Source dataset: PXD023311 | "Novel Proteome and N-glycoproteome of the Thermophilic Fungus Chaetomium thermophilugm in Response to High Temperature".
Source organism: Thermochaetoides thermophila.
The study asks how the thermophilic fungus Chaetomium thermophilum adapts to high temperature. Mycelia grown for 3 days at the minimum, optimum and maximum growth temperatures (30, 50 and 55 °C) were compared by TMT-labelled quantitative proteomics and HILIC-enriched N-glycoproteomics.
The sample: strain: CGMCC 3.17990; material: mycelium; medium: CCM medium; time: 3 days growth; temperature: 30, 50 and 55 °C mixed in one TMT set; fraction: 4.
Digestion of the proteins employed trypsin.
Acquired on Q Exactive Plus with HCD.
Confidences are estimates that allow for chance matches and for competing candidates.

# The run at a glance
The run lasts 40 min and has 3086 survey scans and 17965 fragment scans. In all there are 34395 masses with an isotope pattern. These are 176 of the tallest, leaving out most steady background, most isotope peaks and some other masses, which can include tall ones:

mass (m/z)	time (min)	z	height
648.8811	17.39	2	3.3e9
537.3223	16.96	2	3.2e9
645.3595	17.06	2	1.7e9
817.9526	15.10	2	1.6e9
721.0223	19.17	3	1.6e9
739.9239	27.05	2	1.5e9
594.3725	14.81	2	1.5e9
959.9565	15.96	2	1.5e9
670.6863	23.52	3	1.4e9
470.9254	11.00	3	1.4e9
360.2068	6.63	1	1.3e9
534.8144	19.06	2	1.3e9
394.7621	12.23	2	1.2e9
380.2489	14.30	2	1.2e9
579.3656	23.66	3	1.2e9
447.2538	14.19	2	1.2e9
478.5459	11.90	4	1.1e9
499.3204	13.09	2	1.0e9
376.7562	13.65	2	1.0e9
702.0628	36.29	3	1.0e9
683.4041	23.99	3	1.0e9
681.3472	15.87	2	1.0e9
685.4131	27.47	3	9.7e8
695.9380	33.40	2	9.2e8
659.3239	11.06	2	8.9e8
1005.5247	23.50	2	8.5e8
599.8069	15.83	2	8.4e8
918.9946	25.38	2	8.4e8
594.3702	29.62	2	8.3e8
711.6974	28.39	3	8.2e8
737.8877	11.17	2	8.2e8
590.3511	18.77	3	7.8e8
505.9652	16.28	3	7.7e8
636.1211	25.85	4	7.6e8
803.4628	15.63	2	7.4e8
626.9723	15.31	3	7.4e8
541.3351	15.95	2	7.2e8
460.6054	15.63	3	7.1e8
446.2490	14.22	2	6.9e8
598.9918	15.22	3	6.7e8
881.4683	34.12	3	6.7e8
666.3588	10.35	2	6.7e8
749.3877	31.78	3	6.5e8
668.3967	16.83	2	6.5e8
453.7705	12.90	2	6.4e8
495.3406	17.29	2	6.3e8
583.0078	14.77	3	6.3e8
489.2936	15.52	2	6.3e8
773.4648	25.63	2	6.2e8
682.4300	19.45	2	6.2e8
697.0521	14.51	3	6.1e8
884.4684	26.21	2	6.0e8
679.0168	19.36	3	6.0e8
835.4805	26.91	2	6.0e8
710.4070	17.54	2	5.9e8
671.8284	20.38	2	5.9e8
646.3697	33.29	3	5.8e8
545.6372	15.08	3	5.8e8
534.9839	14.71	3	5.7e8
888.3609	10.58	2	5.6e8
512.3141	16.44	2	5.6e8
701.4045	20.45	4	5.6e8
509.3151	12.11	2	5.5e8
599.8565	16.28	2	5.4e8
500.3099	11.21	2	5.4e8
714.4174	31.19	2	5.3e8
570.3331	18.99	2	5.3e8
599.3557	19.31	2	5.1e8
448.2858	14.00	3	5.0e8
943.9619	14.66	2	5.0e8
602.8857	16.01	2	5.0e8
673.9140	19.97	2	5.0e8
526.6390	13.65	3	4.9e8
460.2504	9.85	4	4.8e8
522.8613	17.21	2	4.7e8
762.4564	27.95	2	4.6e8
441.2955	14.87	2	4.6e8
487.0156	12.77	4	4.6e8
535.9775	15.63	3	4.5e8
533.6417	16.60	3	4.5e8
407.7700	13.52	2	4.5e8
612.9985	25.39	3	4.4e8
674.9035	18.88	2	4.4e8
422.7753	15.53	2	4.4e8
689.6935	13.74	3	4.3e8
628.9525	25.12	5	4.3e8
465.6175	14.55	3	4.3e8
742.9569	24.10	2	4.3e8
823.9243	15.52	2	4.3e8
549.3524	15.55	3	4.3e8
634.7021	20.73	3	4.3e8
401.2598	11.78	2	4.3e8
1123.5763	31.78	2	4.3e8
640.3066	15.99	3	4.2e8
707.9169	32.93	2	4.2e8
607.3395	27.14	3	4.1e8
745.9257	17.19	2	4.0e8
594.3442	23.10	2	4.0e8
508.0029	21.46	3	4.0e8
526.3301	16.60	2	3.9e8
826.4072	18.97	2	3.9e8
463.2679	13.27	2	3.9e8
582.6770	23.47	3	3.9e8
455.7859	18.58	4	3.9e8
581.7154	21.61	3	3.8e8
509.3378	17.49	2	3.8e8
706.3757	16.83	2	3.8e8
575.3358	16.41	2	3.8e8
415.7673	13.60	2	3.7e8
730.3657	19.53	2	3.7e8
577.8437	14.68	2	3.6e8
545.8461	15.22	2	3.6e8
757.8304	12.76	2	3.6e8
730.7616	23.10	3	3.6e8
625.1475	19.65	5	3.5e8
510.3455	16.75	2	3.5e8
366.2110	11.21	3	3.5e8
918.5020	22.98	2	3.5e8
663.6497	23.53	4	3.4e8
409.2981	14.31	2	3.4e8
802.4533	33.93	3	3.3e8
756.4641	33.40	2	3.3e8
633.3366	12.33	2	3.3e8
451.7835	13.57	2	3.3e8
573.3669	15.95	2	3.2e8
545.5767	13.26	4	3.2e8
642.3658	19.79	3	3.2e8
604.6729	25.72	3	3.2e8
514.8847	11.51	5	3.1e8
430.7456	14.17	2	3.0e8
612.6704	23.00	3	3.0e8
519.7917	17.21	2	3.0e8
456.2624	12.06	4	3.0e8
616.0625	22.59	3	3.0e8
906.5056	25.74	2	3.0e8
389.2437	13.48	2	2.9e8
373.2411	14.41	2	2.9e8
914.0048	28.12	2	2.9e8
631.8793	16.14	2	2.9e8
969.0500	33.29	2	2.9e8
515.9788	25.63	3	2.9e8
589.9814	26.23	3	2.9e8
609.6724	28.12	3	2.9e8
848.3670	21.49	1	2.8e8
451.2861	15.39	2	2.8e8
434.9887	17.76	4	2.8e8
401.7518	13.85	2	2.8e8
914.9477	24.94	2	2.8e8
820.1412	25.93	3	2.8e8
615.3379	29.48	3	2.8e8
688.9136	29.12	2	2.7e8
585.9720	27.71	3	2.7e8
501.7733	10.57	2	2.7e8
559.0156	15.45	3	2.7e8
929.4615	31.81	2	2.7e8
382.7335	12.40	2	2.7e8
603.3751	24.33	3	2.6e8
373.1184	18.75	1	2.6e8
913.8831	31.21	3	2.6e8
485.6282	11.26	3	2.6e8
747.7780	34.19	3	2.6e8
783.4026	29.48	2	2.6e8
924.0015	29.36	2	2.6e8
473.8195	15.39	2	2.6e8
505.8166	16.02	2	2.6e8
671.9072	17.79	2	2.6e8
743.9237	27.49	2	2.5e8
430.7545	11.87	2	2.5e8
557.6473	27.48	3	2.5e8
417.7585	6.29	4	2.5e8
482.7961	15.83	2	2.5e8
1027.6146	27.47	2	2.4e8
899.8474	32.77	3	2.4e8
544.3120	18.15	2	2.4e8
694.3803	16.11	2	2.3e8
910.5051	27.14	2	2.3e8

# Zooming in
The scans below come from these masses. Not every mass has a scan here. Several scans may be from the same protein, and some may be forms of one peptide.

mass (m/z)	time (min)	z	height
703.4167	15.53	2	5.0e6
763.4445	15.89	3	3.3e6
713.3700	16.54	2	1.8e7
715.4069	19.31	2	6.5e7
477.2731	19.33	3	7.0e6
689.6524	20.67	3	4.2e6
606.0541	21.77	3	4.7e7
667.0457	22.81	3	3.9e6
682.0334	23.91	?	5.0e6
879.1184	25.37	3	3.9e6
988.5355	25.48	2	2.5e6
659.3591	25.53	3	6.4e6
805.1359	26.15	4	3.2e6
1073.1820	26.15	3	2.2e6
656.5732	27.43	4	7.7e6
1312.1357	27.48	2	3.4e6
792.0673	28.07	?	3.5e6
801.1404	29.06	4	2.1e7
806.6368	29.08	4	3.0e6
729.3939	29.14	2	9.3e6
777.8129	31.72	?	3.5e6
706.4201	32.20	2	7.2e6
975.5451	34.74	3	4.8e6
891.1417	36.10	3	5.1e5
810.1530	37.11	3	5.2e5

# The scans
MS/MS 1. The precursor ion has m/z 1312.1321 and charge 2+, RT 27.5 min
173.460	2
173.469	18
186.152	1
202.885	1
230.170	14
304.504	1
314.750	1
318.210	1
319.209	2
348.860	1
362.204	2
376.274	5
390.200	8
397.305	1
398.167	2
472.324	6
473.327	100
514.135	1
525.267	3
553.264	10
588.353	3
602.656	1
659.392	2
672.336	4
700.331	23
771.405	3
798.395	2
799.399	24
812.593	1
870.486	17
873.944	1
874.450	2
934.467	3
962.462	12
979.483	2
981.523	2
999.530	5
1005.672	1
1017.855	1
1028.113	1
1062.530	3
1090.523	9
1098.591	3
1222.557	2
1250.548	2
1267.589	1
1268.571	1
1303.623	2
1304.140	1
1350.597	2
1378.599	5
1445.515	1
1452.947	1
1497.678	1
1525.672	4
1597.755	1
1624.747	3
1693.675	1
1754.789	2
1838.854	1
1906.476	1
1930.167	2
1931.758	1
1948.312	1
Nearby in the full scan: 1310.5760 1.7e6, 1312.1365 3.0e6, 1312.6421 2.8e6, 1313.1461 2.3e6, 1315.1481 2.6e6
Top hit: (+229.16)-C(+57.02)YFVYQC(+57.02)QFVEPNADPK(+229.16) (prob. 99%)
Protein: NAD-specific glutamate dehydrogenase (CTHT_0027020, G0S6V6, Chaetomium thermophilum)
Annotated peaks: 230.17 -> cleaved tag, 362.20 -> a1, 376.27 -> y1, 390.20 -> b1, 398.17 -> int PNAD, 473.33 -> y2, 525.27 -> a2, 553.26 -> b2, 588.35 -> y3, 659.39 -> y4, 672.34 -> a3, 700.33 -> b3, 771.41 -> a4, 799.40 -> b4, 870.49 -> y6, 934.47 -> a5, 962.46 -> b5, 981.52 -> y7-H2O, 999.53 -> y7, 1062.53 -> a6, 1090.52 -> b6, 1098.59 -> y8, 1222.56 -> a7, 1250.55 -> b7, 1303.62 -> p-NH3++, 1378.60 -> b8, 1497.68 -> a9, 1525.67 -> b9, 1624.75 -> b10

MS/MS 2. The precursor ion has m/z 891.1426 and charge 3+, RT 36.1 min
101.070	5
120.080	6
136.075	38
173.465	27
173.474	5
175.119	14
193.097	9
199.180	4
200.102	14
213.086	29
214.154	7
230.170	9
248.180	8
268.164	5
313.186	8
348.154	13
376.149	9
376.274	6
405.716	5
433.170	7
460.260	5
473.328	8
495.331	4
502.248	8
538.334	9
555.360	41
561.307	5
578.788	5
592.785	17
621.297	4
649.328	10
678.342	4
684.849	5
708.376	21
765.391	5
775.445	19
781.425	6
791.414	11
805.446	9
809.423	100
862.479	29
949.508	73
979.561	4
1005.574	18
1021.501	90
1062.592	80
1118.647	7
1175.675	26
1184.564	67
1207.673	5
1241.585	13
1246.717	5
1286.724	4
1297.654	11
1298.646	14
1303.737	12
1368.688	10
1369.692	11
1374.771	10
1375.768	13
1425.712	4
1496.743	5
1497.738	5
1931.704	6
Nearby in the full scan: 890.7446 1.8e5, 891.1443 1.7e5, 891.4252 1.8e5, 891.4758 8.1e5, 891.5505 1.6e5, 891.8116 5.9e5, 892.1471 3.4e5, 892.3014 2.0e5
Top hit: not identified

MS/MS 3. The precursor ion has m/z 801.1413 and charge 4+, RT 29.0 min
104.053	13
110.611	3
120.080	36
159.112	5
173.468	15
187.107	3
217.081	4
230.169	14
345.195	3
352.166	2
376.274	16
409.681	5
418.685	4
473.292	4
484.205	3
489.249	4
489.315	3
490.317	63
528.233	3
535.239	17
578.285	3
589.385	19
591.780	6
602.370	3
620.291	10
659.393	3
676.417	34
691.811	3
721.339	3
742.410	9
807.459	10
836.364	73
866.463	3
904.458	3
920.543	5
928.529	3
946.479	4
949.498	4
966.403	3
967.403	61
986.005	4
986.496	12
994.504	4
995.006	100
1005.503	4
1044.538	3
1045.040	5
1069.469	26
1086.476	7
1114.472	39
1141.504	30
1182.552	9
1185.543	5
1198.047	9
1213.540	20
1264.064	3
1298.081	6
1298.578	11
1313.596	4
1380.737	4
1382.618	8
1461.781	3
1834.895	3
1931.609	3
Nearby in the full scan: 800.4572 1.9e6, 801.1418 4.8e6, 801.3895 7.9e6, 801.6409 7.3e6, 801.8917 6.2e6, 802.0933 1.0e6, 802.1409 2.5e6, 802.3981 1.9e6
Top hit: (+229.16)-DSGMTDMFVPC(+57.02)GGRPESIDLMSVNK(+229.16) (prob. 99%)
Protein: NAD-specific glutamate dehydrogenase (CTHT_0027020, G0S6V6, Chaetomium thermophilum)
Annotated peaks: 104.05 -> immonium M, 120.08 -> immonium F, 159.11 -> int SV-CO, 187.11 -> int SV, 217.08 -> int TD, 230.17 -> cleaved tag, 345.20 -> b1, 376.27 -> y1, 473.29 -> y2-NH3, 489.25 -> b3, 490.32 -> y2, 528.23 -> int PC(+57.02)GGR, 589.39 -> y3, 620.29 -> b4, 659.39 -> y4-NH3, 676.42 -> y4, 721.34 -> b5, 807.46 -> y5, 836.36 -> b6, 866.46 -> y14++, 920.54 -> y6, 946.48 -> y15++, 967.40 -> b7, 986.01 -> y16-H2O++, 986.50 -> y16-NH3++, 995.01 -> y16++, 1044.54 -> y17++, 1045.04 -> y17++ isotope, 1086.48 -> a8, 1114.47 -> b8, 1141.50 -> b19++, 1185.54 -> a9, 1198.05 -> b20++, 1213.54 -> b9, 1298.08 -> b22-H2O++, 1298.58 -> b22-NH3++, 1461.78 -> y11

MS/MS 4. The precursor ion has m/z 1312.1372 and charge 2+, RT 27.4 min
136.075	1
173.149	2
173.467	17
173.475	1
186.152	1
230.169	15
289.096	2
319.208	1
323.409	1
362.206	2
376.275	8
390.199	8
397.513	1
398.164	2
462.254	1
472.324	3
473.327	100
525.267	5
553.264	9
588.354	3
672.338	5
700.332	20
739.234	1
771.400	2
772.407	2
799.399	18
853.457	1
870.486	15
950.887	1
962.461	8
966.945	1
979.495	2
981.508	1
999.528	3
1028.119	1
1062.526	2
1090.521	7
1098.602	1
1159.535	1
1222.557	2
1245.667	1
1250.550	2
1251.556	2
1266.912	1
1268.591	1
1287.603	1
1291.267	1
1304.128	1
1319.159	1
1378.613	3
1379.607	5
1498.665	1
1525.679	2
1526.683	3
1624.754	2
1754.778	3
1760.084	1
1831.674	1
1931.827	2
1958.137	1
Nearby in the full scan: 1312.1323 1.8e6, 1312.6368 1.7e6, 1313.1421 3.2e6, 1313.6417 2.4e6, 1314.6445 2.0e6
Same precursor as scan 1 and at about the same time. Recurring here: scan 1's b9, b10, y1, y2, y3, y6, y7 and y8.
Top hit: (+229.16)-C(+57.02)YFVYQC(+57.02)QFVEPNADPK(+229.16) (prob. 99%)
Protein: NAD-specific glutamate dehydrogenase (CTHT_0027020, G0S6V6, Chaetomium thermophilum)
Annotated peaks: 136.08 -> immonium Y, 230.17 -> cleaved tag, 289.10 -> int QC(+57.02), 362.21 -> a1, 376.28 -> y1, 390.20 -> b1, 398.16 -> int PNAD, 473.33 -> y2, 525.27 -> a2, 553.26 -> b2, 588.35 -> y3, 672.34 -> a3, 700.33 -> b3, 771.40 -> a4, 772.41 -> a4 isotope, 799.40 -> b4, 853.46 -> y6-NH3, 870.49 -> y6, 962.46 -> b5, 999.53 -> y7, 1062.53 -> a6, 1090.52 -> b6, 1098.60 -> y8, 1222.56 -> a7, 1245.67 -> y9, 1250.55 -> b7, 1251.56 -> b7 isotope, 1378.61 -> b8, 1379.61 -> b8 isotope, 1525.68 -> b9, 1526.68 -> b9 isotope, 1624.75 -> b10

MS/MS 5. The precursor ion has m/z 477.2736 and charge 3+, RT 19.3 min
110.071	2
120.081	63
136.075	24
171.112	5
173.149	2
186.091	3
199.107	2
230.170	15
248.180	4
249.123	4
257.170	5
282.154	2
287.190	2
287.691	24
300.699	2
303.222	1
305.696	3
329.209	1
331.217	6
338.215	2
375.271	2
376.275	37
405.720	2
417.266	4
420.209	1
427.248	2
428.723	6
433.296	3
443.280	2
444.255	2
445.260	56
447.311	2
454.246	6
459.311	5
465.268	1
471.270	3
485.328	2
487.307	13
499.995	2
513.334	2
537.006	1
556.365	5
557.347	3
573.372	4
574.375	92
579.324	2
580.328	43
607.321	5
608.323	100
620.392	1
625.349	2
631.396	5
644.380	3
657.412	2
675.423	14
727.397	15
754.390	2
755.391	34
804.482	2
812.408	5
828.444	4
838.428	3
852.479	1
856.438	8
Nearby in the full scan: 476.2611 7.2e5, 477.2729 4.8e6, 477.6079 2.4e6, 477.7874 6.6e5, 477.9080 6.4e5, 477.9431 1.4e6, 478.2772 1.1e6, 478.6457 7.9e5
Top hit: (+229.16)-TNYFTPTK(+229.16) (prob. 99%)
Protein: NAD-specific glutamate dehydrogenase (CTHT_0027020, G0S6V6, Chaetomium thermophilum)
Annotated peaks: 120.08 -> immonium F, 136.08 -> immonium Y, 171.11 -> int TP-CO, 199.11 -> int TP, 230.17 -> cleaved tag, 249.12 -> int FT, 287.69 -> y3++, 303.22 -> a1, 329.21 -> y4-H2O++, 331.22 -> b1, 338.22 -> y4++, 376.28 -> y1, 417.27 -> a2, 427.25 -> b2-H2O, 445.26 -> b2, 459.31 -> y2-H2O, 471.27 -> p-H2O+++, 556.37 -> y3-H2O, 557.35 -> y3-NH3, 574.38 -> y3, 580.33 -> a3, 608.32 -> b3, 657.41 -> y4-H2O, 675.42 -> y4, 727.40 -> a4, 755.39 -> b4, 804.48 -> y5-H2O, 828.44 -> a5, 838.43 -> b5-H2O, 856.44 -> b5

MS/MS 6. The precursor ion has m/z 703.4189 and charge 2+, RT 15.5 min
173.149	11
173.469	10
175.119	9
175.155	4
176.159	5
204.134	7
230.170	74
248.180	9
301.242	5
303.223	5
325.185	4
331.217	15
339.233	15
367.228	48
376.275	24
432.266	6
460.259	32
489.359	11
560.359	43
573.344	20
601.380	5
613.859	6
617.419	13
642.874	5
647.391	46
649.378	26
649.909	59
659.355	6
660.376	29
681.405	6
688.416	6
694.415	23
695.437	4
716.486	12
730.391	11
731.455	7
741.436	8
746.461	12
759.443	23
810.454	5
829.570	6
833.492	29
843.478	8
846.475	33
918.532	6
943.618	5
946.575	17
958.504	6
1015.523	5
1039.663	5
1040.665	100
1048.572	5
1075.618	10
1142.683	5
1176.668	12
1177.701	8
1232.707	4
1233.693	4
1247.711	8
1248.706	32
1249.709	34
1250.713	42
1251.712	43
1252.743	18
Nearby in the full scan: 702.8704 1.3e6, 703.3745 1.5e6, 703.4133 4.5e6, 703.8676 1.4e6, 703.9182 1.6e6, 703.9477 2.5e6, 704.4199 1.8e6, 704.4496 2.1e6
Top hit: (+229.16)-TELSVSPSK(+229.16) (prob. 99%)
Protein: Nucleoporin NUP120 (NUP120, G0S0E7, Chaetomium thermophilum)
Annotated peaks: 230.17 -> cleaved tag, 303.22 -> a1, 331.22 -> b1, 376.28 -> y1, 432.27 -> a2, 460.26 -> b2, 560.36 -> y3, 573.34 -> b3, 647.39 -> y4, 660.38 -> b4, 694.42 -> p-H2O++, 741.44 -> b5-H2O, 746.46 -> y5, 759.44 -> b5, 833.49 -> y6, 846.48 -> b6, 946.58 -> y7, 1075.62 -> y8
Apparently also in the isolation window: (+229.16)-HPNIVQLK(+229.16) (2+, m/z 703.94): 489.36 -> y2, 617.42 -> y3, 716.49 -> y4, 829.57 -> y5, 918.53 -> b6, 943.62 -> y6, 1040.67 -> y7

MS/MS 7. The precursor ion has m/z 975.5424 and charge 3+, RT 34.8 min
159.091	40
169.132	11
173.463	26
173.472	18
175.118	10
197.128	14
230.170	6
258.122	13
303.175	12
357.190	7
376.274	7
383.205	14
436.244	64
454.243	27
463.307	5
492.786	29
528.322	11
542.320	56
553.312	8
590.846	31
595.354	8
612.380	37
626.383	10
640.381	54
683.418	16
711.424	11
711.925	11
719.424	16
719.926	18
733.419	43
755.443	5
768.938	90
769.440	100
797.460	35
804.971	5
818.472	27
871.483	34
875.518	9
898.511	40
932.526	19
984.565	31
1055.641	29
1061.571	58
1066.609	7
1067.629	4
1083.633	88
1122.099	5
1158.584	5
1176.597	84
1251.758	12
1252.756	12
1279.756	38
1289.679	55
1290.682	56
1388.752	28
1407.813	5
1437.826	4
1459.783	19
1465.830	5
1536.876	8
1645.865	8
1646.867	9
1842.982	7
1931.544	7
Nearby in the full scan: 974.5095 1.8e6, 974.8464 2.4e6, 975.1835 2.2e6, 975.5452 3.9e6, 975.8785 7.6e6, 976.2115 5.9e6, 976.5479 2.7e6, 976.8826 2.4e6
Top hit: (+229.16)-RQLEDLVPVWAVLDYTNAPLVQR (prob. 99%)
Protein: Acetolactate synthase small subunit-like protein (CTHT_0008710, G0S046, Chaetomium thermophilum)
Annotated peaks: 159.09 -> immonium W, 169.13 -> int VP-CO, 175.12 -> y1, 197.13 -> int VP, 230.17 -> cleaved tag, 258.12 -> int WA, 303.18 -> y2, 357.19 -> int VWA, 383.21 -> int PVW, 436.24 -> b5++, 454.24 -> int PVWA, 492.79 -> b6++, 542.32 -> b7++, 553.31 -> int PVWAV, 590.85 -> b8++, 595.35 -> y5-NH3, 612.38 -> y5, 640.38 -> b9++, 683.42 -> y6, 733.42 -> b10++, 768.94 -> b11++, 769.44 -> b11++ isotope, 797.46 -> y7, 818.47 -> b12++, 871.48 -> b5, 898.51 -> y8, 932.53 -> b14++, 984.57 -> b6, 1055.64 -> a7, 1061.57 -> y9, 1066.61 -> b7-NH3, 1083.63 -> b7, 1158.58 -> y10-H2O, 1176.60 -> y10, 1251.76 -> a9, 1252.76 -> a9 isotope, 1279.76 -> b9, 1289.68 -> y11, 1290.68 -> y11 isotope, 1388.75 -> y12, 1459.78 -> y13, 1465.83 -> b10, 1536.88 -> b11, 1645.87 -> y14, 1646.87 -> y14 isotope

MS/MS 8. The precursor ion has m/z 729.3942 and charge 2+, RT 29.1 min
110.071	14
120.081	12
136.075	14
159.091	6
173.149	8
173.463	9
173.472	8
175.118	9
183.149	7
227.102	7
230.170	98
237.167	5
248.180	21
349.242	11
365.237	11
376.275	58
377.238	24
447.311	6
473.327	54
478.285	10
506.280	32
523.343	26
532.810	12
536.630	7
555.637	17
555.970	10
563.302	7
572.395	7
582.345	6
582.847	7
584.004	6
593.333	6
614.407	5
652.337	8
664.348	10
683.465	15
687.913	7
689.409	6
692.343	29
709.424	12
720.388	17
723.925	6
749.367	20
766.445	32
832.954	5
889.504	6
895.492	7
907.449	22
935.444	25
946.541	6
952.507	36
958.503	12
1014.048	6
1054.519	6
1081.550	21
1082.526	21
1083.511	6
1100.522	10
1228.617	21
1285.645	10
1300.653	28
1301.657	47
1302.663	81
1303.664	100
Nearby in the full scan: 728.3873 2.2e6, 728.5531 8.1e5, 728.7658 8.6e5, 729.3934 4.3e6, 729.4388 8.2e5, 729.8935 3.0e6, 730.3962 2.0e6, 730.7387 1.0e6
Top hit: (+229.16)-FEGEGWFK(+229.16) (prob. 99%)
Protein: Uncharacterized protein (CTHT_0057610, G0SCL0, Chaetomium thermophilum)
Annotated peaks: 120.08 -> immonium F, 159.09 -> immonium W, 230.17 -> cleaved tag, 349.24 -> a1, 376.28 -> y1, 377.24 -> b1, 478.29 -> a2, 506.28 -> b2, 523.34 -> y2, 563.30 -> b3, 664.35 -> a4, 692.34 -> b4, 709.42 -> y3, 720.39 -> p-H2O++, 749.37 -> b5, 766.45 -> y4, 895.49 -> y5, 907.45 -> a6, 935.44 -> b6, 952.51 -> y6, 1081.55 -> y7

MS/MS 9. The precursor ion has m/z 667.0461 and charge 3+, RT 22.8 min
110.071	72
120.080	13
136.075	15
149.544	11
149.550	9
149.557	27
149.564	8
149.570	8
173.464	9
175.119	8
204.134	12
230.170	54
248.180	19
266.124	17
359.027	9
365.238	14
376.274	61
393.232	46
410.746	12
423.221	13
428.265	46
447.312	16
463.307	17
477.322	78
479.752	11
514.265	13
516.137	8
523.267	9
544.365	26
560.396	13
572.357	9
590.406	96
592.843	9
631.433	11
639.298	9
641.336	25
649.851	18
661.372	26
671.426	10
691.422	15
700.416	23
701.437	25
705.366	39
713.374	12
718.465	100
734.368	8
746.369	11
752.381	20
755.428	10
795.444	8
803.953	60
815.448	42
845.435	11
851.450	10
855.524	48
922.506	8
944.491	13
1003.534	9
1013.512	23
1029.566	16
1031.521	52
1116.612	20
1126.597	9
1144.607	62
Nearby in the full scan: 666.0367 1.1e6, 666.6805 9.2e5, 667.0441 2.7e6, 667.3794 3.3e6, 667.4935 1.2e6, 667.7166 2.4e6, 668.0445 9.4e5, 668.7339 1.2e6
Top hit: (+229.16)-YPPIDESIHQITK(+229.16) (prob. 99%)
Protein: NAD-specific glutamate dehydrogenase (CTHT_0027020, G0S6V6, Chaetomium thermophilum)
Annotated peaks: 110.07 -> immonium H, 136.08 -> immonium Y, 230.17 -> cleaved tag, 266.12 -> int HQ, 365.24 -> a1, 376.27 -> y1, 393.23 -> b1, 423.22 -> int PPID, 428.27 -> y5++, 477.32 -> y2, 590.41 -> y3, 592.84 -> y8++, 639.30 -> int PPIDES, 641.34 -> b9++, 661.37 -> p-NH3+++, 700.42 -> b4, 701.44 -> y4-NH3, 705.37 -> b10++, 718.47 -> y4, 755.43 -> y11++, 795.44 -> y12-NH3++, 803.95 -> y12++, 815.45 -> b5, 855.52 -> y5, 944.49 -> b6, 1003.53 -> a7, 1013.51 -> b7-H2O, 1031.52 -> b7, 1116.61 -> a8, 1126.60 -> b8-H2O, 1144.61 -> b8

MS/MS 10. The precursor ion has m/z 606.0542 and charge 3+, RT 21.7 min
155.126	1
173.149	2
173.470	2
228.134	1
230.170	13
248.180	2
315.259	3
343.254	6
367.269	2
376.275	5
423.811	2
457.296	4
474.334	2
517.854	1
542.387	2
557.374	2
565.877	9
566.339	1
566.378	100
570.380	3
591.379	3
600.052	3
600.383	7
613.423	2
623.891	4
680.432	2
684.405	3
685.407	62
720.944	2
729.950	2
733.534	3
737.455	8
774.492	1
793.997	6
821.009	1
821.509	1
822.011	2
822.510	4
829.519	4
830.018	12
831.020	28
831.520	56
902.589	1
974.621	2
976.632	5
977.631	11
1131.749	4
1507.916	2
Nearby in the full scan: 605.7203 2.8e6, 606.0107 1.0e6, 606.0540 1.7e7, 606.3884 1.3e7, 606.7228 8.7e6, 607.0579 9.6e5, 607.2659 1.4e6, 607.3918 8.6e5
Top hit: (+229.16)-LNLDPSTIK(+229.16)K(+229.16) (prob. 99%)
Protein: NAD-specific glutamate dehydrogenase (CTHT_0027020, G0S6V6, Chaetomium thermophilum)
Annotated peaks: 228.13 -> int NL, 230.17 -> cleaved tag, 315.26 -> a1, 343.25 -> b1, 367.27 -> y2++, 376.28 -> y1, 423.81 -> y3++, 457.30 -> b2, 474.33 -> y4++, 517.85 -> y5++, 542.39 -> a3, 557.37 -> y6-H2O++, 566.38 -> y6++, 570.38 -> b3, 600.05 -> p-H2O+++, 600.38 -> p-NH3+++, 623.89 -> y7++, 680.43 -> y8++, 685.41 -> b4, 720.94 -> b9++, 733.53 -> y2, 737.46 -> y9++, 1131.75 -> y6

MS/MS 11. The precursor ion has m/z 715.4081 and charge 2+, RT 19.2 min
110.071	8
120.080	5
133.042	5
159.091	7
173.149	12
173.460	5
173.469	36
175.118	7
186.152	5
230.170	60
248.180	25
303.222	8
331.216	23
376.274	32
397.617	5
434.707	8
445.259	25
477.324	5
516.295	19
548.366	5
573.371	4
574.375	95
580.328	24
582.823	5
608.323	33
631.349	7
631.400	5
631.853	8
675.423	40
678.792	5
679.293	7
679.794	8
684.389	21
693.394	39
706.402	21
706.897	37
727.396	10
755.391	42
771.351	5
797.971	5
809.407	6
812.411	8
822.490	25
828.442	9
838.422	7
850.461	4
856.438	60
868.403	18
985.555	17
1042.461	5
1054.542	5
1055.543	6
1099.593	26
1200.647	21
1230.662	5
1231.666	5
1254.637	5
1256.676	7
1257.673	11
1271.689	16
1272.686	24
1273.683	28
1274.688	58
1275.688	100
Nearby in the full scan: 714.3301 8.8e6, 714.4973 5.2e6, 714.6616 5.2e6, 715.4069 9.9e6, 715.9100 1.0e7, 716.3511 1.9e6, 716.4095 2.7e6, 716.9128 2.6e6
Same neutral mass as scan 5, at another charge and at about the same time. Recurring here: that scan's b1, b2, b3, b4, b5, y1, y3 and y4.
Top hit: (+229.16)-TNYFTPTK(+229.16) (prob. 99%)
Protein: NAD-specific glutamate dehydrogenase (CTHT_0027020, G0S6V6, Chaetomium thermophilum)
Annotated peaks: 120.08 -> immonium F, 230.17 -> cleaved tag, 303.22 -> a1, 331.22 -> b1, 376.27 -> y1, 445.26 -> b2, 477.32 -> y2, 574.38 -> y3, 580.33 -> a3, 608.32 -> b3, 675.42 -> y4, 706.40 -> p-H2O++, 706.90 -> p-NH3++, 727.40 -> a4, 755.39 -> b4, 822.49 -> y5, 828.44 -> a5, 838.42 -> b5-H2O, 856.44 -> b5, 985.56 -> y6, 1054.54 -> b7, 1055.54 -> b7 isotope, 1099.59 -> y7

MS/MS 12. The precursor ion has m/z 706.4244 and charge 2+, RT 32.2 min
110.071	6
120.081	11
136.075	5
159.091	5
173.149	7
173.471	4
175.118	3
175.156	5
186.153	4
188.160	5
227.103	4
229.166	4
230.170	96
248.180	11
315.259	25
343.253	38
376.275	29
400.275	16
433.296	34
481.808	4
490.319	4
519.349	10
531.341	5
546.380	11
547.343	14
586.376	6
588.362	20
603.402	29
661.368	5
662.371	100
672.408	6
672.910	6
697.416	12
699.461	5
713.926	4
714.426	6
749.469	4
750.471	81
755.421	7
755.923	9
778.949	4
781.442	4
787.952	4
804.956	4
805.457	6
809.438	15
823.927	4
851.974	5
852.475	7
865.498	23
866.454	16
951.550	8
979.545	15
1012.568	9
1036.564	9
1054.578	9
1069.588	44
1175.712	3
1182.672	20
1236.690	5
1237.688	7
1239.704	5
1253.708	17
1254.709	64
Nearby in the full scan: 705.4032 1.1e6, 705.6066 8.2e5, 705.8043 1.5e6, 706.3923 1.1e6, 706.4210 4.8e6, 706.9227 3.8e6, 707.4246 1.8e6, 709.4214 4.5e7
Top hit: (+229.16)-LGFDFGLGK(+229.16) (prob. 90%)
Protein: Xaa-Pro aminopeptidase (CTHT_0040650, G0SA15, Chaetomium thermophilum)
Annotated peaks: 120.08 -> immonium F, 230.17 -> cleaved tag, 315.26 -> a1, 343.25 -> b1, 376.28 -> y1, 400.28 -> b2, 433.30 -> y2, 519.35 -> a3, 546.38 -> y3, 547.34 -> b3, 586.38 -> y4-NH3, 603.40 -> y4, 662.37 -> b4, 697.42 -> p-H2O++, 750.47 -> y5, 781.44 -> a5, 809.44 -> b5, 865.50 -> y6, 866.45 -> b6, 951.55 -> a7, 979.55 -> b7, 1012.57 -> y7, 1036.56 -> b8, 1069.59 -> y8

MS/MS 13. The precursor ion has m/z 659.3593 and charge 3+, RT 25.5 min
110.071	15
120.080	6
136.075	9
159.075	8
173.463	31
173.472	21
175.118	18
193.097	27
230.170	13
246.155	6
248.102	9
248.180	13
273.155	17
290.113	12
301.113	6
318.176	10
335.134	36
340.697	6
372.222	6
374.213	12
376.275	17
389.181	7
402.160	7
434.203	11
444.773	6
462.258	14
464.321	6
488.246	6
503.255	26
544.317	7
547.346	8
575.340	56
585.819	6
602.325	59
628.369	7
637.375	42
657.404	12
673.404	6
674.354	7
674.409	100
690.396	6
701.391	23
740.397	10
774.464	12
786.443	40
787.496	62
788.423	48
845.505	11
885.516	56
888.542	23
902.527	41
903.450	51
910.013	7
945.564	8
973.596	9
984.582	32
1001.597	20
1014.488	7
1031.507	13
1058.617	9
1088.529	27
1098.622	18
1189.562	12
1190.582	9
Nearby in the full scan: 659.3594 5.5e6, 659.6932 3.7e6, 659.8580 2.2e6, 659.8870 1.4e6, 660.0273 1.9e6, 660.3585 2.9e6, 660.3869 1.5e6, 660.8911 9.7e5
Top hit: (+229.16)-MTIVLTGQDSVVEQAR (prob. 99%)
Protein: Acetolactate synthase small subunit-like protein (CTHT_0008710, G0S046, Chaetomium thermophilum)
Annotated peaks: 159.08 -> int TG, 175.12 -> y1, 230.17 -> cleaved tag, 246.16 -> y2, 301.11 -> int GQD, 374.21 -> y3, 402.16 -> int TGQD, 462.26 -> b2, 503.26 -> y4, 547.35 -> a3, 575.34 -> b3, 602.33 -> y5, 674.41 -> b4, 701.39 -> y6, 787.50 -> b5, 788.42 -> y7, 888.54 -> b6, 903.45 -> y8, 945.56 -> b7, 1014.49 -> y9-NH3, 1031.51 -> y9, 1088.53 -> y10

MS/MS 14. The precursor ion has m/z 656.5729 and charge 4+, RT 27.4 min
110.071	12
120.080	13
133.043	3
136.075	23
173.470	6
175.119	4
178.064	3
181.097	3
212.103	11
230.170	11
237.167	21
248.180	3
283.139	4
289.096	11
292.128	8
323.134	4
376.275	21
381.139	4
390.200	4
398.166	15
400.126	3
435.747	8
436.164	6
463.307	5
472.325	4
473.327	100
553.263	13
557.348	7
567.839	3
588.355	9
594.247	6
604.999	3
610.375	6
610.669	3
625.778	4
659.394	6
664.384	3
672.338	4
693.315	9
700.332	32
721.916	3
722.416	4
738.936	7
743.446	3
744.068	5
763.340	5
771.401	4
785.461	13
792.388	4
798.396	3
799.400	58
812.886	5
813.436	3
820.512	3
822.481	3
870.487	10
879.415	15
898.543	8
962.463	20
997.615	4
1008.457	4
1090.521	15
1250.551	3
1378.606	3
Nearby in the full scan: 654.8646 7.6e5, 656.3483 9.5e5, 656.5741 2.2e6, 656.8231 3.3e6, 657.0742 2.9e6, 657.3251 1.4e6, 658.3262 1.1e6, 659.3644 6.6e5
Same neutral mass as scan 4, in a different charge state and at about the same time. Recurring here: that scan's b5, b6, b7, b8, y1, y2, y3 and y6.
Top hit: (+229.16)-C(+57.02)YFVYQC(+57.02)QFVEPNADPK(+229.16) (prob. 99%)
Protein: NAD-specific glutamate dehydrogenase (CTHT_0027020, G0S6V6, Chaetomium thermophilum)
Annotated peaks: 120.08 -> immonium F, 133.04 -> immonium C(cam), 136.08 -> immonium Y, 212.10 -> int PN, 230.17 -> cleaved tag, 237.17 -> y2++, 283.14 -> int PNA, 289.10 -> int QC(+57.02), 292.13 -> int YQ, 376.28 -> y1, 390.20 -> b1, 398.17 -> int PNAD, 435.75 -> y6++, 436.16 -> int C(+57.02)QF, 473.33 -> y2, 553.26 -> b2, 588.36 -> y3, 659.39 -> y4, 672.34 -> a3, 700.33 -> b3, 771.40 -> a4, 799.40 -> b4, 870.49 -> y6, 962.46 -> b5, 1090.52 -> b6, 1250.55 -> b7, 1378.61 -> b8

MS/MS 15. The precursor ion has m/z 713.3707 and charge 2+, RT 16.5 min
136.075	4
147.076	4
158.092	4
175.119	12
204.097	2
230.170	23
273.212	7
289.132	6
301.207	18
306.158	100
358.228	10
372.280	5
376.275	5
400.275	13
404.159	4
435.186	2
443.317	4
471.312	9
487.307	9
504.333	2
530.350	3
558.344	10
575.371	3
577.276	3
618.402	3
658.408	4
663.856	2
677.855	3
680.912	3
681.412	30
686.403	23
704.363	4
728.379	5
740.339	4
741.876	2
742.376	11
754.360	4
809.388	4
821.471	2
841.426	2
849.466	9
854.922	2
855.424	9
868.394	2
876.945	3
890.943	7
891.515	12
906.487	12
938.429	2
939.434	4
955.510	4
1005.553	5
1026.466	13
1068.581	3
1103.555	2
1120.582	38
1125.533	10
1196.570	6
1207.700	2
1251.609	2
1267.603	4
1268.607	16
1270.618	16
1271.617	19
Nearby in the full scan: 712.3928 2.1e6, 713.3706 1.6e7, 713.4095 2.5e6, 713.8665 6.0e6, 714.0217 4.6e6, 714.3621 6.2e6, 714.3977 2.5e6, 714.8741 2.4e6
Top hit: (+229.16)-AVSAQYGVDMR (prob. 99%)
Protein: 37S ribosomal protein S35, mitochondrial (CTHT_0011390, G0S0V6, Chaetomium thermophilum)
Annotated peaks: 136.08 -> immonium Y, 158.09 -> y1-NH3, 175.12 -> y1, 230.17 -> cleaved tag, 273.21 -> a1, 289.13 -> y2-NH3, 301.21 -> b1, 306.16 -> y2, 372.28 -> a2, 400.28 -> b2, 404.16 -> y3-NH3, 435.19 -> int YGVD, 487.31 -> b3, 530.35 -> a4, 558.34 -> b4, 577.28 -> y5, 658.41 -> a5, 686.40 -> b5, 704.36 -> p-H2O++, 740.34 -> y6, 821.47 -> a6, 849.47 -> b6, 868.39 -> y7, 906.49 -> b7, 939.43 -> y8, 1005.55 -> b8, 1026.47 -> y9, 1103.56 -> b9-NH3, 1120.58 -> b9, 1125.53 -> y10

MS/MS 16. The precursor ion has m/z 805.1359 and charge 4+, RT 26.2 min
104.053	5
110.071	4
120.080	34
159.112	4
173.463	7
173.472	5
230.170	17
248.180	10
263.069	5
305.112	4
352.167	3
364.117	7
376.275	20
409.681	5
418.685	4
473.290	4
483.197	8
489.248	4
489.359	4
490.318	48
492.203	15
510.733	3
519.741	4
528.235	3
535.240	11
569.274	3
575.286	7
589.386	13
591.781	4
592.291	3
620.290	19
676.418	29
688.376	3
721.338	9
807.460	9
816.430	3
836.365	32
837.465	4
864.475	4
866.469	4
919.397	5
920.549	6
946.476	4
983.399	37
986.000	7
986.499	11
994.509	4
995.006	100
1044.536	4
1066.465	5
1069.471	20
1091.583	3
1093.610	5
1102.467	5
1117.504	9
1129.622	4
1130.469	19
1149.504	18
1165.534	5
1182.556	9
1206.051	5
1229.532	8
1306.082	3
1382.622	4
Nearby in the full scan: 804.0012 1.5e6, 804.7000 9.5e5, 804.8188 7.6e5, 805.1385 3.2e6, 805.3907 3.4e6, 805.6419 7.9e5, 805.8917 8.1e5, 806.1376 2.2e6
Relative to scan 3, this peptide measures about 15.98 Da heavier. Shared peaks include that scan's y3, y4, y5, y6, y14++, y15++, y16++ and y17++. Shifted by that mass, divided by the ion's charge: scan 3's b7 to 983.40, b8 to 1130.47, b9 to 1229.53, b19++ to 1149.50, b20++ to 1206.05.
Top hit: (+229.16)-DSGMTDM(+15.99)FVPC(+57.02)GGRPESIDLMSVNK(+229.16) (prob. 99%)
Protein: NAD-specific glutamate dehydrogenase (CTHT_0027020, G0S6V6, Chaetomium thermophilum)
Annotated peaks: 104.05 -> immonium M, 120.08 -> immonium F, 230.17 -> cleaved tag, 263.07 -> int DM(+15.99), 364.12 -> int TDM(+15.99), 376.28 -> y1, 473.29 -> y2-NH3, 489.25 -> b3, 490.32 -> y2, 528.24 -> int PC(+57.02)GGR, 589.39 -> y3, 592.29 -> a4, 620.29 -> b4, 676.42 -> y4, 721.34 -> b5, 807.46 -> y5, 836.37 -> b6, 866.47 -> y14++, 919.40 -> b7-CH4SO, 920.55 -> y6, 946.48 -> y15++, 983.40 -> b7, 986.00 -> y16-H2O++, 986.50 -> y16-NH3++, 995.01 -> y16++, 1044.54 -> y17++, 1066.47 -> b8-CH4SO, 1102.47 -> a8, 1130.47 -> b8, 1149.50 -> b19++, 1165.53 -> b9-CH4SO, 1206.05 -> b20++, 1229.53 -> b9, 1306.08 -> b22-H2O++

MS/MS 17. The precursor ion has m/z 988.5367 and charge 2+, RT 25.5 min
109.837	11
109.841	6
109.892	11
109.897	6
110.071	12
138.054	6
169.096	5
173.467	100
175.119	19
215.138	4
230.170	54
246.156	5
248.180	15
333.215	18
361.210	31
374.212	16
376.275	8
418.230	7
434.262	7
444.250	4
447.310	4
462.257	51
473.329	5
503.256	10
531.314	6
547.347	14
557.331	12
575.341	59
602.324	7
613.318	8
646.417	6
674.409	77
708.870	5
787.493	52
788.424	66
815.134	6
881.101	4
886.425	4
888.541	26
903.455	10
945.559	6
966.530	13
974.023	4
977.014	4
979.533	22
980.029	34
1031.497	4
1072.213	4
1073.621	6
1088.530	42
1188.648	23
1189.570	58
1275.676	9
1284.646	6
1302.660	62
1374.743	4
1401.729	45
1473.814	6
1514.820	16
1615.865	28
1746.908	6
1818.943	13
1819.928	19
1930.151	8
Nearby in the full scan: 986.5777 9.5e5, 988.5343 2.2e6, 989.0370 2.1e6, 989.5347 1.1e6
The same neutral mass as scan 13, at another charge and at about the same time. Shared peaks include scan 13's y1, y2, y3, y4, y5, y7, y8 and y10.
Top hit: (+229.16)-MTIVLTGQDSVVEQAR (prob. 99%)
Protein: Acetolactate synthase small subunit-like protein (CTHT_0008710, G0S046, Chaetomium thermophilum)
Annotated peaks: 175.12 -> y1, 215.14 -> int TI, 230.17 -> cleaved tag, 246.16 -> y2, 333.22 -> a1, 361.21 -> b1, 374.21 -> y3, 434.26 -> a2, 444.25 -> b2-H2O, 462.26 -> b2, 503.26 -> y4, 547.35 -> a3, 557.33 -> b3-H2O, 575.34 -> b3, 602.32 -> y5, 646.42 -> a4, 674.41 -> b4, 787.49 -> b5, 788.42 -> y7, 886.43 -> y8-NH3, 888.54 -> b6, 903.46 -> y8, 945.56 -> b7, 979.53 -> p-H2O++, 980.03 -> p-NH3++, 1073.62 -> b8, 1088.53 -> y10, 1188.65 -> b9, 1189.57 -> y11, 1275.68 -> b10, 1284.65 -> y12-H2O, 1302.66 -> y12, 1374.74 -> b11, 1401.73 -> y13, 1473.81 -> b12, 1514.82 -> y14, 1615.87 -> y15

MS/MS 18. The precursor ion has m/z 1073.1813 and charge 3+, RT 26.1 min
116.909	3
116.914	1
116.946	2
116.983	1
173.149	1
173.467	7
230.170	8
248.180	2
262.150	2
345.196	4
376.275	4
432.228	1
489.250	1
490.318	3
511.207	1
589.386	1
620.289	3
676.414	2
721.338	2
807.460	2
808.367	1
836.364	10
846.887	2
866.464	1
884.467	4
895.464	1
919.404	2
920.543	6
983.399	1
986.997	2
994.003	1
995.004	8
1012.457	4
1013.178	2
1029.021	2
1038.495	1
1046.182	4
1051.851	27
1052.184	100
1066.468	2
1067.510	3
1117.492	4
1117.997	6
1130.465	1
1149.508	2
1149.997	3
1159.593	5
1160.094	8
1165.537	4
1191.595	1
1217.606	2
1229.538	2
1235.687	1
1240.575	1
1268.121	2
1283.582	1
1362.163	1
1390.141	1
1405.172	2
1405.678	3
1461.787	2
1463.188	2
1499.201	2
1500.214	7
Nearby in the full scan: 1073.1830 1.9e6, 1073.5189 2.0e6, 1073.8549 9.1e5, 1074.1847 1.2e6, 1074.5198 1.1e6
Same neutral mass as scan 16, in a different charge state and at about the same time. The peaks in common include scan 16's y1, y2, y3, y4, y5, y6, y14++ and y16++.
Top hit: (+229.16)-DSGMTDM(+15.99)FVPC(+57.02)GGRPESIDLMSVNK(+229.16) (prob. 99%)
Protein: NAD-specific glutamate dehydrogenase (CTHT_0027020, G0S6V6, Chaetomium thermophilum)
Annotated peaks: 230.17 -> cleaved tag, 345.20 -> b1, 376.28 -> y1, 432.23 -> b2, 489.25 -> b3, 490.32 -> y2, 589.39 -> y3, 620.29 -> b4, 676.41 -> y4, 721.34 -> b5, 807.46 -> y5, 808.37 -> a6, 836.36 -> b6, 866.46 -> y14++, 919.40 -> b7-CH4SO, 920.54 -> y6, 983.40 -> b7, 995.00 -> y16++, 1051.85 -> p-CH4SO+++, 1066.47 -> b8-CH4SO, 1067.51 -> p-NH3+++, 1130.47 -> b8, 1149.51 -> b19++, 1159.59 -> y19-CH4SO++, 1160.09 -> y19-CH4SO++ isotope, 1165.54 -> b9-CH4SO, 1191.60 -> y19++, 1229.54 -> b9, 1235.69 -> y9, 1461.79 -> y11

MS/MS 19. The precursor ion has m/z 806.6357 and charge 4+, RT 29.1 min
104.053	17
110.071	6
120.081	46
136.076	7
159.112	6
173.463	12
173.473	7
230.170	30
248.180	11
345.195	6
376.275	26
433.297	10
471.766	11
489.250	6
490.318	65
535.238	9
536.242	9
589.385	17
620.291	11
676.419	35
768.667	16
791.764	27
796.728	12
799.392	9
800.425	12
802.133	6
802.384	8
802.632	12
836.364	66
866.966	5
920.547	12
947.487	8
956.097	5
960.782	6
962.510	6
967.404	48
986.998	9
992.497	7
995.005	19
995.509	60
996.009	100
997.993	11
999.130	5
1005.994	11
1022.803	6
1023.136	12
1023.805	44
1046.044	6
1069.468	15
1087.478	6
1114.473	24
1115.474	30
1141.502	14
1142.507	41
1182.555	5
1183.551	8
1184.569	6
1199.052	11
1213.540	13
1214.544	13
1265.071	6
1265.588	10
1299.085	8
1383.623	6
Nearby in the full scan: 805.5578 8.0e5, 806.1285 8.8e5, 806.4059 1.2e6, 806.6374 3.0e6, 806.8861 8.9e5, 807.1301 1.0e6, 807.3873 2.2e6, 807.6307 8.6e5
Relative to scan 3, the neutral mass is about 21.98 Da heavier. Shared peaks include scan 3's b7, b8, b9, y1, y2, y3, y4 and y6. Shifted by that mass, divided by the ion's charge: that scan's y16++ to 1005.99.
Top hit: (+229.16)-DSGMTDMFVPC(+57.02)GGRPESIDLMSVNK(+229.16) plus a sodium ion in place of a proton (+21.982 Da), site not determined (prob. 90%)
Protein: NAD-specific glutamate dehydrogenase (CTHT_0027020, G0S6V6, Chaetomium thermophilum)
Annotated peaks: 104.05 -> immonium M, 120.08 -> immonium F, 230.17 -> cleaved tag, 345.20 -> b1, 376.28 -> y1, 489.25 -> b3, 490.32 -> y2, 589.39 -> y3, 620.29 -> b4, 676.42 -> y4, 796.73 -> y19+++, 802.13 -> p-H2O++++, 802.38 -> p-NH3++++, 802.63 -> p-NH3++++ isotope, 836.36 -> b6, 920.55 -> y6, 967.40 -> b7, 1005.99 -> y16++, 1114.47 -> b8, 1115.47 -> b8 isotope, 1213.54 -> b9, 1214.54 -> b9 isotope

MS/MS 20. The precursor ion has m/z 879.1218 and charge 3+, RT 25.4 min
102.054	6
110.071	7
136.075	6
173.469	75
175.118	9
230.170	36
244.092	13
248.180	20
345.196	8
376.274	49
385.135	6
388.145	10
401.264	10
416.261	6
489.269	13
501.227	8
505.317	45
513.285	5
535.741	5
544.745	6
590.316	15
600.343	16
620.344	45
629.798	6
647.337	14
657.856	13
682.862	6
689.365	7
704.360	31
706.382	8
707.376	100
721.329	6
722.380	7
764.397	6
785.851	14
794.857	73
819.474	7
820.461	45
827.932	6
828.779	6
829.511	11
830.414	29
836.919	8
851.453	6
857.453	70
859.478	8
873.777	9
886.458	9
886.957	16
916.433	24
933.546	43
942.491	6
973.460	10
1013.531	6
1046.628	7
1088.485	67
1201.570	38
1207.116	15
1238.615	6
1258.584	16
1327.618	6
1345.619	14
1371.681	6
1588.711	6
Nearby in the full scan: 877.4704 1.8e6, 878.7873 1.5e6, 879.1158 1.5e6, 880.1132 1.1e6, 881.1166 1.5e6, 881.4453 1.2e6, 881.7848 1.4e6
Top hit: (+229.16)-MQTGGPDGDLGSNEILLSN(+0.98)EK(+229.16) with an M+1 precursor (prob. 90%)
Protein: NAD-specific glutamate dehydrogenase (CTHT_0027020, G0S6V6, Chaetomium thermophilum)
Annotated peaks: 102.05 -> immonium E, 230.17 -> cleaved tag, 244.09 -> int NE, 376.27 -> y1, 385.14 -> int PDGD, 388.15 -> int GSNE, 489.27 -> b2, 505.32 -> y2, 590.32 -> b3, 620.34 -> y3, 647.34 -> b4, 689.37 -> y4-H2O, 704.36 -> b5, 707.38 -> y4, 820.46 -> y5, 916.43 -> b7, 933.55 -> y6, 973.46 -> b8, 1046.63 -> y7, 1088.49 -> b9, 1201.57 -> b10, 1258.58 -> b11, 1327.62 -> b12-H2O, 1345.62 -> b12, 1588.71 -> b14

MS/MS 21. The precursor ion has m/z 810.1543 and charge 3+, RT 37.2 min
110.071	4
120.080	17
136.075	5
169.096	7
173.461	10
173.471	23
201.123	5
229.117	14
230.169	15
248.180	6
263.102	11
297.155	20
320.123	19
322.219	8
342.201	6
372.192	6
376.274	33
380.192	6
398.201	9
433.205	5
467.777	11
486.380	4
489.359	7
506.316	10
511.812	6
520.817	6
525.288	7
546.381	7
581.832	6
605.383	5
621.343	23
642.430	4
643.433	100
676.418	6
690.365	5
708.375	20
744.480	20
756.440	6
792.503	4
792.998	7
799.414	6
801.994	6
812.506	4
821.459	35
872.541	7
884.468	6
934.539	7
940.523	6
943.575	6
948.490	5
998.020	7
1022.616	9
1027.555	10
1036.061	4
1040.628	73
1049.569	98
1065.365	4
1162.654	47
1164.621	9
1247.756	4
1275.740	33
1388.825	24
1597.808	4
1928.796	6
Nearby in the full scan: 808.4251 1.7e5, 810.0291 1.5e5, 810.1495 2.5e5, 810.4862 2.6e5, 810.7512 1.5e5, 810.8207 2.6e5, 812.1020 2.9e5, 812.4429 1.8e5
Top hit: (+229.16)-YIDSILDLLLPAQTPGIK(+229.16) (prob. 99%)
Protein: NAD-specific glutamate dehydrogenase (CTHT_0027020, G0S6V6, Chaetomium thermophilum)
Annotated peaks: 136.08 -> immonium Y, 169.10 -> int PA, 201.12 -> int SI, 229.12 -> int ID, 230.17 -> cleaved tag, 297.16 -> int PAQ, 322.22 -> y4++, 342.20 -> int ILD, 376.27 -> y1, 398.20 -> int PAQT, 489.36 -> y2, 506.32 -> b2, 511.81 -> y8-H2O++, 520.82 -> y8++, 546.38 -> y3, 621.34 -> b3, 643.43 -> y4, 690.37 -> b4-H2O, 708.38 -> b4, 744.48 -> y5, 821.46 -> b5, 872.54 -> y6, 934.54 -> b6, 943.58 -> y7, 1022.62 -> y8-H2O, 1040.63 -> y8, 1049.57 -> b7, 1162.65 -> b8, 1275.74 -> b9, 1388.83 -> b10

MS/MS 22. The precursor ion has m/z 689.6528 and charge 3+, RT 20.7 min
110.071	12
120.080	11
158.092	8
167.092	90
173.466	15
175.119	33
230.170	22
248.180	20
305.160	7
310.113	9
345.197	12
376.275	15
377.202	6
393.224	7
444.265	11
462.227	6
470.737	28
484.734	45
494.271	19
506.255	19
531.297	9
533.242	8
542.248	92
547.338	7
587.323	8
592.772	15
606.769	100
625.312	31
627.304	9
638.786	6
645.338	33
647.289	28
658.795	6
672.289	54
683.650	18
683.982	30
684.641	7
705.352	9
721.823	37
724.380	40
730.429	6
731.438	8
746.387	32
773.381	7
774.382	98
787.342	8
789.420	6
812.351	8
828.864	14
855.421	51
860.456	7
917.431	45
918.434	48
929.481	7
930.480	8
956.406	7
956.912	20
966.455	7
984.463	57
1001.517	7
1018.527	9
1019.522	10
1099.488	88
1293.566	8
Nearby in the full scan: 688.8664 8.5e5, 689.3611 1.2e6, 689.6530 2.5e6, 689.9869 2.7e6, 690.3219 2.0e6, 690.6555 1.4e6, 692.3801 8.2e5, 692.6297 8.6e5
Top hit: (+229.16)-DVSNEH(+57.02)DEMVMTAFR (prob. 90%)
Protein: NAD-specific glutamate dehydrogenase (CTHT_0027020, G0S6V6, Chaetomium thermophilum)
Annotated peaks: 110.07 -> immonium H, 120.08 -> immonium F, 158.09 -> y1-NH3, 175.12 -> y1, 230.17 -> cleaved tag, 305.16 -> y2-NH3, 310.11 -> int H(+57.02)D, 345.20 -> b1, 393.22 -> y3, 444.27 -> b2, 484.73 -> b6++, 494.27 -> y4, 531.30 -> b3, 533.24 -> b7-H2O++, 542.25 -> b7++, 606.77 -> b8++, 625.31 -> y5, 645.34 -> b4, 647.29 -> y10++, 672.29 -> b9++, 683.65 -> p-H2O+++, 683.98 -> p-NH3+++, 721.82 -> b10++, 724.38 -> y6, 746.39 -> a5, 774.38 -> b5, 787.34 -> b11++, 812.35 -> y13++, 828.86 -> b12-H2O++, 855.42 -> y7, 966.46 -> y8-H2O, 984.46 -> y8, 1099.49 -> y9, 1293.57 -> y10

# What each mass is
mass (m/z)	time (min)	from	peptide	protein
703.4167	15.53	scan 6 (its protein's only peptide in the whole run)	(+229.16)-TELSVSPSK(+229.16)	NUP120 (rests on one peptide)
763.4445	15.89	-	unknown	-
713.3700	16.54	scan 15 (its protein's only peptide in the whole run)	(+229.16)-AVSAQYGVDMR	37S ribosomal protein S35, mitochondrial (G0S0V6) (rests on one peptide)
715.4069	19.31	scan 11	(+229.16)-TNYFTPTK(+229.16)	NAD-specific glutamate dehydrogenase (G0S6V6)
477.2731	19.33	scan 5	(+229.16)-TNYFTPTK(+229.16)	NAD-specific glutamate dehydrogenase (G0S6V6)
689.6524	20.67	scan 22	(+229.16)-DVSNEH(+57.02)DEMVMTAFR	NAD-specific glutamate dehydrogenase (G0S6V6)
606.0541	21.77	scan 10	(+229.16)-LNLDPSTIK(+229.16)K(+229.16)	NAD-specific glutamate dehydrogenase (G0S6V6)
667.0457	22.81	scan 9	(+229.16)-YPPIDESIHQITK(+229.16)	NAD-specific glutamate dehydrogenase (G0S6V6)
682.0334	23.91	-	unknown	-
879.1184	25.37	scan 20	(+229.16)-MQTGGPDGDLGSNEILLSN(+0.98)EK(+229.16) with an M+1 precursor	NAD-specific glutamate dehydrogenase (G0S6V6)
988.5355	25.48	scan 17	(+229.16)-MTIVLTGQDSVVEQAR	Acetolactate synthase small subunit-like protein (G0S046)
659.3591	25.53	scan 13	(+229.16)-MTIVLTGQDSVVEQAR	Acetolactate synthase small subunit-like protein (G0S046)
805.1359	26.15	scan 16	(+229.16)-DSGMTDM(+15.99)FVPC(+57.02)GGRPESIDLMSVNK(+229.16)	NAD-specific glutamate dehydrogenase (G0S6V6)
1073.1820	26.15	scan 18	(+229.16)-DSGMTDM(+15.99)FVPC(+57.02)GGRPESIDLMSVNK(+229.16)	NAD-specific glutamate dehydrogenase (G0S6V6)
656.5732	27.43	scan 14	(+229.16)-C(+57.02)YFVYQC(+57.02)QFVEPNADPK(+229.16)	NAD-specific glutamate dehydrogenase (G0S6V6)
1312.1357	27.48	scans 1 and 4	(+229.16)-C(+57.02)YFVYQC(+57.02)QFVEPNADPK(+229.16)	NAD-specific glutamate dehydrogenase (G0S6V6)
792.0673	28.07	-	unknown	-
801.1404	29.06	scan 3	(+229.16)-DSGMTDMFVPC(+57.02)GGRPESIDLMSVNK(+229.16)	NAD-specific glutamate dehydrogenase (G0S6V6)
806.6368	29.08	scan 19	(+229.16)-DSGMTDMFVPC(+57.02)GGRPESIDLMSVNK(+229.16) plus a sodium ion in place of a proton (+21.982 Da), site not determined	NAD-specific glutamate dehydrogenase (G0S6V6)
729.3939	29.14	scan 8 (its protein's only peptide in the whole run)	(+229.16)-FEGEGWFK(+229.16)	Uncharacterized protein (G0SCL0) (rests on one peptide)
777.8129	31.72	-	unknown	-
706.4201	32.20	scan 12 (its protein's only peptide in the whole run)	(+229.16)-LGFDFGLGK(+229.16)	Xaa-Pro aminopeptidase (G0SA15) (rests on one peptide)
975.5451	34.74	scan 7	(+229.16)-RQLEDLVPVWAVLDYTNAPLVQR	Acetolactate synthase small subunit-like protein (G0S046)
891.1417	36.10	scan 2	unknown	-
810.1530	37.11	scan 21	(+229.16)-YIDSILDLLLPAQTPGIK(+229.16)	NAD-specific glutamate dehydrogenase (G0S6V6)

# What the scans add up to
- Scans 1, 3, 4, 5, 9, 10, 11, 14, 16, 18, 19, 20, 21 and 22: 8 peptides of NAD-specific glutamate dehydrogenase (CTHT_0027020, G0S6V6, Chaetomium thermophilum). These scans cover residues 252-268, 377-389, 527-541, 550-557, 666-683, 760-790 and 866-890 of its 1103 residues.
- Scans 7, 13 and 17: 2 peptides of Acetolactate synthase small subunit-like protein (CTHT_0008710, G0S046, Chaetomium thermophilum). These scans cover residues 131-169 of its 325 residues.